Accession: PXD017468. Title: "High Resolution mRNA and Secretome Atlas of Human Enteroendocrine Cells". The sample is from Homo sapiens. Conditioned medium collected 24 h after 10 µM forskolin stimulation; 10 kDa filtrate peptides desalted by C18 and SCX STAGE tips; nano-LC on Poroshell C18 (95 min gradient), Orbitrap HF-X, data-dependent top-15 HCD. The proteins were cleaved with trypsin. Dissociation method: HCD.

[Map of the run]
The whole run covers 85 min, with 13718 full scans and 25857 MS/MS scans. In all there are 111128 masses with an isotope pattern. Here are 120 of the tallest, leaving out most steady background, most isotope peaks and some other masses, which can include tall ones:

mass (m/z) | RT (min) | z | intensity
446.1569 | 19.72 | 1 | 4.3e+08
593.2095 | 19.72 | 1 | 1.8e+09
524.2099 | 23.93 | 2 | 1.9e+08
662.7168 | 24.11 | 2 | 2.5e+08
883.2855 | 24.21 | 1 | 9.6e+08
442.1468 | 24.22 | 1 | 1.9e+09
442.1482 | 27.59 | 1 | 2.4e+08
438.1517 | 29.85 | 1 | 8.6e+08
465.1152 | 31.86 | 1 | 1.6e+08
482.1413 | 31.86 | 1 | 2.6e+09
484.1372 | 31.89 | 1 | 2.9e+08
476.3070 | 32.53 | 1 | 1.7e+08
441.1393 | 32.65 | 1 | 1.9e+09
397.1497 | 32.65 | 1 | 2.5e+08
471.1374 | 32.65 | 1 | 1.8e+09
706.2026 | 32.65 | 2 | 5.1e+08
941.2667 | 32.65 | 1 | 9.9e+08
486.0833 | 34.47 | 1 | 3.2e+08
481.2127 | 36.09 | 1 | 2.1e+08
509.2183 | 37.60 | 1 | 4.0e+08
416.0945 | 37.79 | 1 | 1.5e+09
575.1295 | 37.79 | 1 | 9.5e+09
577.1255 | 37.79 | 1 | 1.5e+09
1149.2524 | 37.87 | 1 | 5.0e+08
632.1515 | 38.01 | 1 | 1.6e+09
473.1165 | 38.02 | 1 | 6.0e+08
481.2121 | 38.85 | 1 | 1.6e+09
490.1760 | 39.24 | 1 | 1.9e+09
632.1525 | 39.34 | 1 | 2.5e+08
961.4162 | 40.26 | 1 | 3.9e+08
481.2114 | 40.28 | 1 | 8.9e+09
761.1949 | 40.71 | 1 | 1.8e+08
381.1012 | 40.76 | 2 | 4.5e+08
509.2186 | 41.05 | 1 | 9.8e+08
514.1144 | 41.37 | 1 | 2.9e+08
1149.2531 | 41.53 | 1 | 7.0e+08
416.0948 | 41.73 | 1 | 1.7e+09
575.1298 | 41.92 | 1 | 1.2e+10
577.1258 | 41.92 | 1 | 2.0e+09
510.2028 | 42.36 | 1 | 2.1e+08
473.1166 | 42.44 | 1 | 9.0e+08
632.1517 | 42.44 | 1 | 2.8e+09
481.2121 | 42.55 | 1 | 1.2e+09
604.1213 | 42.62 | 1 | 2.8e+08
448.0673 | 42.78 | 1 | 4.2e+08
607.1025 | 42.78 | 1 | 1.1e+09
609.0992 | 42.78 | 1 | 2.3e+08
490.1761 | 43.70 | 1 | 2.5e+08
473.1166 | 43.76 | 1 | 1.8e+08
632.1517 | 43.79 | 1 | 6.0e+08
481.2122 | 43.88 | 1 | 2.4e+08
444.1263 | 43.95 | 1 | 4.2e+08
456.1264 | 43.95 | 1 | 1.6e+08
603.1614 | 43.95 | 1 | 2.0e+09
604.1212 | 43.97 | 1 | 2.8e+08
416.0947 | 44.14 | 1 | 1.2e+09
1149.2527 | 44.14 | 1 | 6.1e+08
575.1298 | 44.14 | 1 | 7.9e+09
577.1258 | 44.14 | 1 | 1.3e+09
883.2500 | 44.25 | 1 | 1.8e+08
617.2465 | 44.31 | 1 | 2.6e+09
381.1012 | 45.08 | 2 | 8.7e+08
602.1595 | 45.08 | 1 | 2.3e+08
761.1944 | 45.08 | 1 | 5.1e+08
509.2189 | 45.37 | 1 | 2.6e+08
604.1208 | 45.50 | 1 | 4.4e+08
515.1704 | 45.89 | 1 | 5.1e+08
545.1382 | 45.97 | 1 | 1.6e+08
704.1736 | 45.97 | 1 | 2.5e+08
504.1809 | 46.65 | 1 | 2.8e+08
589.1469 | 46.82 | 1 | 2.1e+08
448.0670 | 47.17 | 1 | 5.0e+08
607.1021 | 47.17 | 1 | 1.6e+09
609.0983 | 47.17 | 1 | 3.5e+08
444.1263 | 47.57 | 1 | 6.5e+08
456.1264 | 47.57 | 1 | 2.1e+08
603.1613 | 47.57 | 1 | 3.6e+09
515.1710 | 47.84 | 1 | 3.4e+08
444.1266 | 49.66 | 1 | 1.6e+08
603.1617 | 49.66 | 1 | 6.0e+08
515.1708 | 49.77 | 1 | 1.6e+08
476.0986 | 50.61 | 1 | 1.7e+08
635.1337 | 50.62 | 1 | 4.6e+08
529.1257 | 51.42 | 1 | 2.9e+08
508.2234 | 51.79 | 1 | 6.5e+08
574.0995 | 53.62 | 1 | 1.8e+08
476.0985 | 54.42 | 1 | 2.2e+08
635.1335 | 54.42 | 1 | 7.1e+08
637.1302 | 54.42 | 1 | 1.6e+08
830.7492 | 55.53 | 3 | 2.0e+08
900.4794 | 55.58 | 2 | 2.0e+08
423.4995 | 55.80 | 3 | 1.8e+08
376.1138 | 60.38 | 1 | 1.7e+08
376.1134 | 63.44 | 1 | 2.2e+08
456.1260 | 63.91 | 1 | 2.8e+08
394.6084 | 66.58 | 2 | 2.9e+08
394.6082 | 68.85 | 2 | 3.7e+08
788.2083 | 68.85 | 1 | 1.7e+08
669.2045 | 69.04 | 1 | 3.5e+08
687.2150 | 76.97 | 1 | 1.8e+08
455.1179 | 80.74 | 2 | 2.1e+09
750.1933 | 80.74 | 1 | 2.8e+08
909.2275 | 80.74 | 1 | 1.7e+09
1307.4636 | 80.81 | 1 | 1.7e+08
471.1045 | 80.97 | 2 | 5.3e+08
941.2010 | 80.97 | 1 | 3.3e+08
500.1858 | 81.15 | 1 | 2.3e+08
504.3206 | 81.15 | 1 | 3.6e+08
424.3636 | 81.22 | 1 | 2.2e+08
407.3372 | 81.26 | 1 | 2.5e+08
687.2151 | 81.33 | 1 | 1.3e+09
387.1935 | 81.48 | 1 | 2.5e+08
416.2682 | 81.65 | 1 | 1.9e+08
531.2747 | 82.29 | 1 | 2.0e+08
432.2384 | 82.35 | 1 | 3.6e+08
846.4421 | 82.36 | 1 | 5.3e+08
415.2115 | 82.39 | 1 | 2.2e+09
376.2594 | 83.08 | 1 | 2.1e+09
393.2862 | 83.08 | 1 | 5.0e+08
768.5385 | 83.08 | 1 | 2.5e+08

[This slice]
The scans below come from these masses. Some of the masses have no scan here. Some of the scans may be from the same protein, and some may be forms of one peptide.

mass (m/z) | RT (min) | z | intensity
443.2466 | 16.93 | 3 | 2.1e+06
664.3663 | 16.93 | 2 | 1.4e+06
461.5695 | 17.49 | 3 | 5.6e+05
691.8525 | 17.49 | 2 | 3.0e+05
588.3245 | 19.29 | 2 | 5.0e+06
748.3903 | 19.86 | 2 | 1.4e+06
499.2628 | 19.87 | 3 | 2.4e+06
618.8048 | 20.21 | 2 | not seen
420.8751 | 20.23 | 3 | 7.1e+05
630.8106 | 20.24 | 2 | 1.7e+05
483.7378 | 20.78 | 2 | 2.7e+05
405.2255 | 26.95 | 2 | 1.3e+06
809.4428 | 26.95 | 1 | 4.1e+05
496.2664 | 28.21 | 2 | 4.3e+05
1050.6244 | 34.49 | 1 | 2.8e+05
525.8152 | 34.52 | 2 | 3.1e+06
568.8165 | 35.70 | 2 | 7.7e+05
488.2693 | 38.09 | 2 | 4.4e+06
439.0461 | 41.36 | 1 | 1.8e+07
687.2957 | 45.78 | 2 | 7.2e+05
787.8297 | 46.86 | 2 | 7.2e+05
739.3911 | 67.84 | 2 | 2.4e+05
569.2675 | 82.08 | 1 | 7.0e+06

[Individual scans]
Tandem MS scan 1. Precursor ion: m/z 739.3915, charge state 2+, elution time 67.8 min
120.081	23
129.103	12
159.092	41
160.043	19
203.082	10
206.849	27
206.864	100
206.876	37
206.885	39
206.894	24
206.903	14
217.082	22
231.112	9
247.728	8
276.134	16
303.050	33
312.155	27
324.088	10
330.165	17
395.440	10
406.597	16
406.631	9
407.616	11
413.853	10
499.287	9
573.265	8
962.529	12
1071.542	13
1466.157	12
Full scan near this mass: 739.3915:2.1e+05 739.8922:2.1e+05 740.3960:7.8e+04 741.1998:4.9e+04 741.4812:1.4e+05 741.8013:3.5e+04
Best candidate: DTLWGIQKELQF
Confidence: good
Not ruled out: none in contention
From: L-lactate dehydrogenase A chain (LDHA, P00338)
Matched peaks: 962.529 is y8 | 217.082 is b2 | 330.165 is b3 | 573.265 is b5 | 1071.542 is b9 | 276.134 is y2-H2O | 312.155 is b3-H2O | 499.287 is internal IQKE | 120.081 is immonium F | 159.092 is immonium W

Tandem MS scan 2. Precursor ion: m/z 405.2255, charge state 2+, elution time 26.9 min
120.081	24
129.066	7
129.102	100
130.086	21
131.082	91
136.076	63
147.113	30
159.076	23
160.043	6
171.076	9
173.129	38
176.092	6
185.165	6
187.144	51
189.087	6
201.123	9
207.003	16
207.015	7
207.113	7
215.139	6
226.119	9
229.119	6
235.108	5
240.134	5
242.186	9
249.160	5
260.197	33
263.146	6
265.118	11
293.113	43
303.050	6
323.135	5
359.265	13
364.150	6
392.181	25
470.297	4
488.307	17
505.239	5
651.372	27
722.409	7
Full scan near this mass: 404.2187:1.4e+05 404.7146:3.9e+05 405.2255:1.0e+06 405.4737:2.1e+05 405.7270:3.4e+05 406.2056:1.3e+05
Best candidate: SAYEVIK
Confidence: firm
Not ruled out: none in contention
From: L-lactate dehydrogenase A chain (LDHA, P00338) (or a close relative)
Matched peaks: 147.113 is y1 | 260.197 is y2 | 359.265 is y3 | 488.307 is y4 | 651.372 is y5 | 722.409 is y6 | 159.076 is b2 | 129.102 is y1-H2O | 130.086 is y1-NH3 | 242.186 is y2-H2O | 470.297 is y4-H2O | 131.082 is a2 | 201.123 is internal EV-CO | 207.113 is internal AY-CO | 229.119 is internal EV | 235.108 is internal AY | 265.118 is internal YE-CO | 293.113 is internal YE | 364.150 is internal AYE | 392.181 is internal YEV | 136.076 is immonium Y

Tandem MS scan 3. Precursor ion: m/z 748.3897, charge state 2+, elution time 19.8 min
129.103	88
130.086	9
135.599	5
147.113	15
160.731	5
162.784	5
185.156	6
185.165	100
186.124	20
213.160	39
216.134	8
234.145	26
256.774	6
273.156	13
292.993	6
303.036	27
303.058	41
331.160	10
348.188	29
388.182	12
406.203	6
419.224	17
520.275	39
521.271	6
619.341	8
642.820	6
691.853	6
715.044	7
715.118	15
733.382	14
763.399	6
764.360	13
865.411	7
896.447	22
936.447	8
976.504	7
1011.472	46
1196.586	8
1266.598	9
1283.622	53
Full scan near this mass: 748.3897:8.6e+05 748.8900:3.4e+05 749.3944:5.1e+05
Best candidate: IVSGKDYNVTANSK
Confidence: firm
Not ruled out: none in contention
From: L-lactate dehydrogenase A chain (LDHA, P00338)
Matched peaks: 147.113 is y1 | 234.145 is y2 | 348.188 is y3 | 419.224 is y4 | 520.275 is y5 | 619.341 is y6 | 733.382 is y7 | 896.447 is y8 | 1011.472 is y9 | 1196.586 is y11 | 1283.622 is y12 | 691.853 is y13++ | 213.160 is b2 | 763.399 is b7 | 976.504 is b9 | 129.103 is y1-H2O | 130.086 is y1-NH3 | 216.134 is y2-H2O | 331.160 is y3-NH3 | 1266.598 is y12-NH3 | 185.165 is a2 | 186.124 is internal GK | 273.156 is internal SGK | 388.182 is internal SGKD

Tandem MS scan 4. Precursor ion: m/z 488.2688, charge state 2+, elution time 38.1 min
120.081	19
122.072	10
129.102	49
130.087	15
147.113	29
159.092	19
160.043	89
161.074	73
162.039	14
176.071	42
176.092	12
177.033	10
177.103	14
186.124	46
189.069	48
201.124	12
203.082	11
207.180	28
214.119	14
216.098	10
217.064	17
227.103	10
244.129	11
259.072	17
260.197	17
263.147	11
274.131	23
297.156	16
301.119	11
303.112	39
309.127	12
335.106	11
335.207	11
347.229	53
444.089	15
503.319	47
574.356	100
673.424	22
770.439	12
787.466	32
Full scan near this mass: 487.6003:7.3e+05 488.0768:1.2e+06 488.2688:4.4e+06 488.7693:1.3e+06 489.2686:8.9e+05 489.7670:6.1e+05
Best candidate: GMNVAGVSLK
Confidence: firm
Not ruled out: none in contention
From: L-lactate dehydrogenase A chain (LDHA, P00338)
Matched peaks: 147.113 is y1 | 260.197 is y2 | 347.229 is y3 | 503.319 is y5 | 574.356 is y6 | 673.424 is y7 | 787.466 is y8 | 189.069 is b2 | 303.112 is b3 | 129.102 is y1-H2O | 130.087 is y1-NH3 | 770.439 is y8-NH3 | 161.074 is a2 | 186.124 is internal NV-CO | 201.124 is internal SL | 214.119 is internal NV | 244.129 is internal GVS

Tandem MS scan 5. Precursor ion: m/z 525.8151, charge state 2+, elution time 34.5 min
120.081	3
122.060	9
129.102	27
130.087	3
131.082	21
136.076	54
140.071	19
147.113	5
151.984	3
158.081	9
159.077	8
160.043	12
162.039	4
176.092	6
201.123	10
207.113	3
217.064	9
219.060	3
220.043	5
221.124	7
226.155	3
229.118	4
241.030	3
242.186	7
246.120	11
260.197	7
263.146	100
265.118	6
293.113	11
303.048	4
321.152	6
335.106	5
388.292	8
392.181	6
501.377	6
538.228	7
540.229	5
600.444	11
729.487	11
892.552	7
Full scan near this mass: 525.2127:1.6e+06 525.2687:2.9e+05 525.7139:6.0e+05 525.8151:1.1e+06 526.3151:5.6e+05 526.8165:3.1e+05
Against scan 2, this peptide measures about 241.18 Da heavier. The peaks in common include scan 2's b2, y1 and y2. Shifted by that mass: that scan's y3 to 600.444 (y5 here), y4 to 729.487 (y6 here), y5 to 892.552 (y7 here).
Best candidate: SAYEVIKLK
Confidence: firm
Not ruled out: none in contention
From: L-lactate dehydrogenase A chain (LDHA, P00338) (or a close relative)
Matched peaks: 147.113 is y1 | 260.197 is y2 | 388.292 is y3 | 501.377 is y4 | 600.444 is y5 | 729.487 is y6 | 892.552 is y7 | 159.077 is b2 | 129.102 is y1-H2O | 130.087 is y1-NH3 | 242.186 is y2-H2O | 131.082 is a2 | 392.181 is internal YEV | 136.076 is immonium Y

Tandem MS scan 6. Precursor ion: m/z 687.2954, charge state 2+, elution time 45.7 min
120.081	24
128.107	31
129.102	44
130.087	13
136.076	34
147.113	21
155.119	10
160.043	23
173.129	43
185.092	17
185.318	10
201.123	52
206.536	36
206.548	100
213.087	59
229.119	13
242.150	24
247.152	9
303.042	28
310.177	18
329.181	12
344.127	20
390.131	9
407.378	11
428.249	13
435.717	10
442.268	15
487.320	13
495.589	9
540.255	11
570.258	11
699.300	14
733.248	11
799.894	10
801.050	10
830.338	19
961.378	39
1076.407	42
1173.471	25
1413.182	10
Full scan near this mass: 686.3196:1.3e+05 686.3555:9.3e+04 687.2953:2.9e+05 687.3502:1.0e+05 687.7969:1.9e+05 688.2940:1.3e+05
Best candidate: VTPDMMEEMYK
Confidence: firm
Not ruled out: none in contention
From: Large ribosomal subunit protein uL18 (RPL5, P46777)
Matched peaks: 147.113 is y1 | 310.177 is y2 | 570.258 is y4 | 699.300 is y5 | 830.338 is y6 | 961.378 is y7 | 1076.407 is y8 | 1173.471 is y9 | 201.123 is b2 | 129.102 is y1-H2O | 130.087 is y1-NH3 | 173.129 is a2 | 344.127 is internal PDM | 390.131 is internal MEE | 733.248 is internal PDMMEE | 136.076 is immonium Y

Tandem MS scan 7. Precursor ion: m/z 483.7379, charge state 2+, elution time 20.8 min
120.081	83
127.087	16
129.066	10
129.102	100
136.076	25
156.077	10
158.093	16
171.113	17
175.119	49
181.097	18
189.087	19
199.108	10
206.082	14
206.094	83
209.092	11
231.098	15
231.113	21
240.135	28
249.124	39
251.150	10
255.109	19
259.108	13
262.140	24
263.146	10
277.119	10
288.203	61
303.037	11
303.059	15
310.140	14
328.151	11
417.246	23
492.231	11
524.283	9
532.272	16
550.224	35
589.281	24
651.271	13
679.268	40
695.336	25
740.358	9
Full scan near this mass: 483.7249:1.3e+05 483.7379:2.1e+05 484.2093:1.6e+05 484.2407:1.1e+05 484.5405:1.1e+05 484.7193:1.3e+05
Best candidate: DRYDEIR
Confidence: firm
Not ruled out: none in contention
From: Large ribosomal subunit protein eL8 (RPL7A, P62424)
Matched peaks: 175.119 is y1 | 288.203 is y2 | 417.246 is y3 | 532.272 is y4 | 695.336 is y5 | 550.224 is b4 | 679.268 is b5 | 158.093 is y1-NH3 | 255.109 is b2-NH3 | 651.271 is a5 | 136.076 is immonium Y

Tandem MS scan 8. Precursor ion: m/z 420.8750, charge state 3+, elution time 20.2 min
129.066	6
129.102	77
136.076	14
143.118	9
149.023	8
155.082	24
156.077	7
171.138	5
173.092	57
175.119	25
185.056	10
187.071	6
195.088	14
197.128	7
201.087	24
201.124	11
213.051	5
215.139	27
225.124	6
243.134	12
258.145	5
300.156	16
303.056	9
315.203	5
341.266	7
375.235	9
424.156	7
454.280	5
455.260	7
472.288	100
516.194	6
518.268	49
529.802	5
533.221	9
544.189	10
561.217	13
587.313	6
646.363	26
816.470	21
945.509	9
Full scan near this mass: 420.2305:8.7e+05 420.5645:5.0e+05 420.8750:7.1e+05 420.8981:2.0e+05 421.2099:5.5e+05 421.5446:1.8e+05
Best candidate: DNHGHIDPSLR
Confidence: firm
Not ruled out: none in contention
From: Retinoic acid receptor responder protein 1 (RARRES1, P49788)
Matched peaks: 175.119 is y1 | 375.235 is y3 | 472.288 is y4 | 587.313 is y5 | 424.156 is b4 | 561.217 is b5 | 454.280 is y4-H2O | 455.260 is y4-NH3 | 213.051 is b2-NH3 | 544.189 is b5-NH3 | 533.221 is a5

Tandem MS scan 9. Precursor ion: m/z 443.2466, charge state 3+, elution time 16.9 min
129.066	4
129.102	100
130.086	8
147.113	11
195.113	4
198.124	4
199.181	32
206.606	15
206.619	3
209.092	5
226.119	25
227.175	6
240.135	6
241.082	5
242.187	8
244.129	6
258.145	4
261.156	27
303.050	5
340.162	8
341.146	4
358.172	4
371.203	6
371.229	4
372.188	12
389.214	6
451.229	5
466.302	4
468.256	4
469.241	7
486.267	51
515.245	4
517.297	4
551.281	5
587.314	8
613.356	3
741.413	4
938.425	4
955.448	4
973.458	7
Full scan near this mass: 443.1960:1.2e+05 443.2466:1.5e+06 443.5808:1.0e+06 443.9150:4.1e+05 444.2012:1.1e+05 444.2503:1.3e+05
Best candidate: LLKEEQTPQNK
Confidence: firm
Not ruled out: none in contention
From: L-lactate dehydrogenase A chain (LDHA, P00338)
Matched peaks: 147.113 is y1 | 261.156 is y2 | 389.214 is y3 | 195.113 is y3++ | 486.267 is y4 | 587.314 is y5 | 973.458 is y8 | 551.281 is y9++ | 227.175 is b2 | 613.356 is b5 | 741.413 is b6 | 129.102 is y1-H2O | 130.086 is y1-NH3 | 244.129 is y2-NH3 | 371.203 is y3-H2O | 372.188 is y3-NH3 | 468.256 is y4-H2O | 469.241 is y4-NH3 | 955.448 is y8-H2O | 466.302 is b4-H2O | 199.181 is a2 | 198.124 is internal PQ-CO | 226.119 is internal PQ | 240.135 is internal KE-H2O | 242.187 is internal LK | 258.145 is internal KE | 340.162 is internal PQN | 371.229 is internal LKE | 515.245 is internal KEEQ

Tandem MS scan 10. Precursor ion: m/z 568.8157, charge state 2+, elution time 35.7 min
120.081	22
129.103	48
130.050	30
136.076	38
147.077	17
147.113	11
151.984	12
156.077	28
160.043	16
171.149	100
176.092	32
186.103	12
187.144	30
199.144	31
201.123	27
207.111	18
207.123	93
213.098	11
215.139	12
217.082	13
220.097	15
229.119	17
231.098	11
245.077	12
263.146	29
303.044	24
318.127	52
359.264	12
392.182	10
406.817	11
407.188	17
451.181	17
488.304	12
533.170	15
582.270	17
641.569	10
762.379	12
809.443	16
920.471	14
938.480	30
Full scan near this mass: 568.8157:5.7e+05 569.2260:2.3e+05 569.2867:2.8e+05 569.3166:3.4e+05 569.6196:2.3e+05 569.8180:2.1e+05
Relative to scan 2, the neutral mass is about 327.18 Da heavier. Recurring here: that scan's y1, y3 and y4.
Best candidate: VVESAYEVIK
Confidence: firm
Not ruled out: none in contention
From: L-lactate dehydrogenase A chain (LDHA, P00338) (or a close relative)
Matched peaks: 147.113 is y1 | 359.264 is y3 | 488.304 is y4 | 809.443 is y7 | 938.480 is y8 | 199.144 is b2 | 129.103 is y1-H2O | 920.471 is y8-H2O | 171.149 is a2 | 392.182 is internal YEV | 451.181 is internal ESAY | 136.076 is immonium Y

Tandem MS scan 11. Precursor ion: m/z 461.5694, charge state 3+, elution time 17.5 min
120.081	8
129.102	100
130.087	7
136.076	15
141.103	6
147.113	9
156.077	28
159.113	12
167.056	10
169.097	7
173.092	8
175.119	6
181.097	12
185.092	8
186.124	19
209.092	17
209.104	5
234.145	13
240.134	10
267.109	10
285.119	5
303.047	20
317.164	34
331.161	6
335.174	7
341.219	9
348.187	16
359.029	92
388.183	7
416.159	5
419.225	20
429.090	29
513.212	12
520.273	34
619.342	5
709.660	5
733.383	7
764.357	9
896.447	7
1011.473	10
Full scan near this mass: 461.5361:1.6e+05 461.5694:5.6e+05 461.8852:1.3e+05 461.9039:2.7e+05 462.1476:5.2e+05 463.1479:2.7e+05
Compared with scan 3, the neutral mass is about 113.08 Da lighter. The peaks in common include scan 3's y2, y3, y4, y5, y6, y7, y8 and y9.
Best candidate: VSGKDYNVTANSK
Confidence: firm
Not ruled out: none in contention
From: L-lactate dehydrogenase A chain (LDHA, P00338)
Matched peaks: 147.113 is y1 | 234.145 is y2 | 348.187 is y3 | 419.225 is y4 | 520.273 is y5 | 619.342 is y6 | 733.383 is y7 | 896.447 is y8 | 1011.473 is y9 | 764.357 is b7 | 129.102 is y1-H2O | 130.087 is y1-NH3 | 331.161 is y3-NH3 | 169.097 is b2-H2O | 159.113 is a2 | 388.183 is internal SGKD | 136.076 is immonium Y

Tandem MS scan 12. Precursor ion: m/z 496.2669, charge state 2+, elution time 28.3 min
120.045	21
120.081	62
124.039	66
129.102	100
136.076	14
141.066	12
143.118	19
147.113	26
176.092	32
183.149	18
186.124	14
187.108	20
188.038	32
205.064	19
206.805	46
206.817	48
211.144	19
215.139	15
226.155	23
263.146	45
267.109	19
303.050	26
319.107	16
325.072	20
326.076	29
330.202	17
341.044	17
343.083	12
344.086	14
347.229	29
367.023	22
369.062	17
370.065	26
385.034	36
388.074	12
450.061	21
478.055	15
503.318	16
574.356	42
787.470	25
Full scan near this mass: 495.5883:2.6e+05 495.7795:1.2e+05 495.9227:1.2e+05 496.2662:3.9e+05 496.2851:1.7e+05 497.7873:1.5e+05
Compared with scan 4, the neutral mass is about 16.00 Da heavier. The peaks in common include scan 4's y1, y3, y5, y6 and y8. Moved by the same mass: that scan's b2 to 205.064, b3 to 319.107.
Best candidate: GM[Oxidation]NVAGVSLK
Confidence: firm
Not ruled out: none in contention
From: L-lactate dehydrogenase A chain (LDHA, P00338)
Matched peaks: 147.113 is y1 | 347.229 is y3 | 503.318 is y5 | 574.356 is y6 | 787.470 is y8 | 205.064 is b2 | 319.107 is b3 | 129.102 is y1-H2O | 330.202 is y3-NH3 | 141.066 is b2-CH4SO

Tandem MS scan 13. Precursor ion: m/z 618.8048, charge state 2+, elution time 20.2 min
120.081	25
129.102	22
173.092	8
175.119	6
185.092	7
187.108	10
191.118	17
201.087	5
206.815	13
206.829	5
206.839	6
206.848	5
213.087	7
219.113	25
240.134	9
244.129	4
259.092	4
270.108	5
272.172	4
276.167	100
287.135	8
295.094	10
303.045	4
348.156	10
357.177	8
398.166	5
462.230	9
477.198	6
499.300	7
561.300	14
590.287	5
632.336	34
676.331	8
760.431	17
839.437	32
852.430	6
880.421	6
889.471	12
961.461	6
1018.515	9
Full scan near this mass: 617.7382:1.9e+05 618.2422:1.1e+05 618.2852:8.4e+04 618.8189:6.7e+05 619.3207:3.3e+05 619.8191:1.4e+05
Best candidate: DPGQPQDAGVPR
Confidence: good
Not ruled out: none in contention
From: Retinoic acid receptor responder protein 1 (RARRES1, P49788)
Matched peaks: 175.119 is y1 | 272.172 is y2 | 499.300 is y5 | 839.437 is y8 | 213.087 is b2 | 270.108 is b3 | 398.166 is b4 | 185.092 is a2

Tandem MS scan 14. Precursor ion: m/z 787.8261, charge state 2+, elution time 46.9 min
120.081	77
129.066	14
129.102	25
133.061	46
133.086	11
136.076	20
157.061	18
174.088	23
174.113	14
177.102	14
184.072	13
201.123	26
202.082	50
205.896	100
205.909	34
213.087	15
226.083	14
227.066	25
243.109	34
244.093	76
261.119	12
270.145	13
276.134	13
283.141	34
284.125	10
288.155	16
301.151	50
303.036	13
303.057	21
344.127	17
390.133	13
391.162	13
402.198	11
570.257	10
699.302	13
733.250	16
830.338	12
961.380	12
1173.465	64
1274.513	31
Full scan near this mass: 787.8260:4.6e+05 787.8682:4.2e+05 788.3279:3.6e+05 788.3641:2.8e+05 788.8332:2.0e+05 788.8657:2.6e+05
Against scan 6, this peptide measures about 201.06 Da heavier. Shared peaks include scan 6's y4, y5, y6, y7 and y9.
Best candidate: NSVTPDMMEEMYK
Confidence: good
Not ruled out: none in contention
From: Large ribosomal subunit protein uL18 (RPL5, P46777)
Matched peaks: 570.257 is y4 | 699.302 is y5 | 830.338 is y6 | 961.380 is y7 | 1173.465 is y9 | 1274.513 is y10 | 202.082 is b2 | 301.151 is b3 | 402.198 is b4 | 129.102 is y1-H2O | 184.072 is b2-H2O | 283.141 is b3-H2O | 284.125 is b3-NH3 | 174.088 is a2 | 270.145 is internal SVT-H2O | 288.155 is internal SVT | 344.127 is internal PDM | 390.133 is internal MEE | 733.250 is internal PDMMEE | 136.076 is immonium Y

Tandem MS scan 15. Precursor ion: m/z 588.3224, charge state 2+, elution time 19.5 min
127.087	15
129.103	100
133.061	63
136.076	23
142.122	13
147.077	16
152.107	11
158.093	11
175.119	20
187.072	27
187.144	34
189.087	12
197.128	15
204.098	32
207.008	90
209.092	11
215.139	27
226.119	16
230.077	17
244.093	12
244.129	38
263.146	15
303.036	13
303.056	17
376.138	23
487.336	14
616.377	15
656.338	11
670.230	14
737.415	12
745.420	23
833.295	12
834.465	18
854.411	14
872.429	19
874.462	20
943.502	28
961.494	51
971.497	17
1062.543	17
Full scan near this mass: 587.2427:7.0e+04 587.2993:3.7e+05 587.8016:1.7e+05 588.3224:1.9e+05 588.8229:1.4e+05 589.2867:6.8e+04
Best candidate: LTSEEEARLK
Confidence: good
Not ruled out: none in contention
From: L-lactate dehydrogenase A chain (LDHA, P00338)
Matched peaks: 487.336 is y4 | 616.377 is y5 | 745.420 is y6 | 874.462 is y7 | 961.494 is y8 | 1062.543 is y9 | 215.139 is b2 | 129.103 is y1-H2O | 197.128 is b2-H2O | 187.144 is a2

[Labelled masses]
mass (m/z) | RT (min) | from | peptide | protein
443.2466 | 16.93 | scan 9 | LLKEEQTPQNK | LDHA
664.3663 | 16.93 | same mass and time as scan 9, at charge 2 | LLKEEQTPQNK | LDHA
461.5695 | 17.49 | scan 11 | VSGKDYNVTANSK | LDHA
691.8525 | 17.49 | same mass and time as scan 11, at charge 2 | VSGKDYNVTANSK | LDHA
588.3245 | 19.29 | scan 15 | LTSEEEARLK | LDHA
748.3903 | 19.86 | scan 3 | IVSGKDYNVTANSK | LDHA
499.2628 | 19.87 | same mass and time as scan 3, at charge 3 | IVSGKDYNVTANSK | LDHA
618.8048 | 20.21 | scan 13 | DPGQPQDAGVPR | RARRES1
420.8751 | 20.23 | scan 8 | DNHGHIDPSLR | RARRES1
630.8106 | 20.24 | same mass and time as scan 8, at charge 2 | DNHGHIDPSLR | RARRES1
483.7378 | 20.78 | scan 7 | DRYDEIR | RPL7A
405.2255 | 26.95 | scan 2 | SAYEVIK | LDHA (or a close relative)
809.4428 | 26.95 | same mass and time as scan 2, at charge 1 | SAYEVIK | LDHA (or a close relative)
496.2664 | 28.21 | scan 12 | GM[Oxidation]NVAGVSLK | LDHA
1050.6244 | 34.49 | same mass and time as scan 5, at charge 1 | SAYEVIKLK | LDHA (or a close relative)
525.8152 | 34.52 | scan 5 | SAYEVIKLK | LDHA (or a close relative)
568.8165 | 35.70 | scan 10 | VVESAYEVIK | LDHA (or a close relative)
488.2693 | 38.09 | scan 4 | GMNVAGVSLK | LDHA
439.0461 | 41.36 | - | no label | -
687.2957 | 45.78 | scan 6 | VTPDMMEEMYK | RPL5
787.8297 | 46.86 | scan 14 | NSVTPDMMEEMYK | RPL5
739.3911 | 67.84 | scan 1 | DTLWGIQKELQF | LDHA
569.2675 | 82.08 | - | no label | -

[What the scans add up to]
- Scans 1, 2, 3, 4, 5, 9, 10, 11, 12 and 15: 9 peptides of L-lactate dehydrogenase A chain (LDHA, P00338). These scans cover residues 12-22, 77-90, 203-212, 234-245, 308-317 and 321-332 of its 332 residues. 3 of the peptides could also come from a close relative.
- Scans 6 and 14: 2 peptides of Large ribosomal subunit protein uL18 (RPL5, P46777). These scans cover residues 229-241 of its 297 residues.
- Scans 8 and 13: 2 peptides of Retinoic acid receptor responder protein 1 (RARRES1, P49788). These scans cover residues 45-56 and 179-189 of its 294 residues.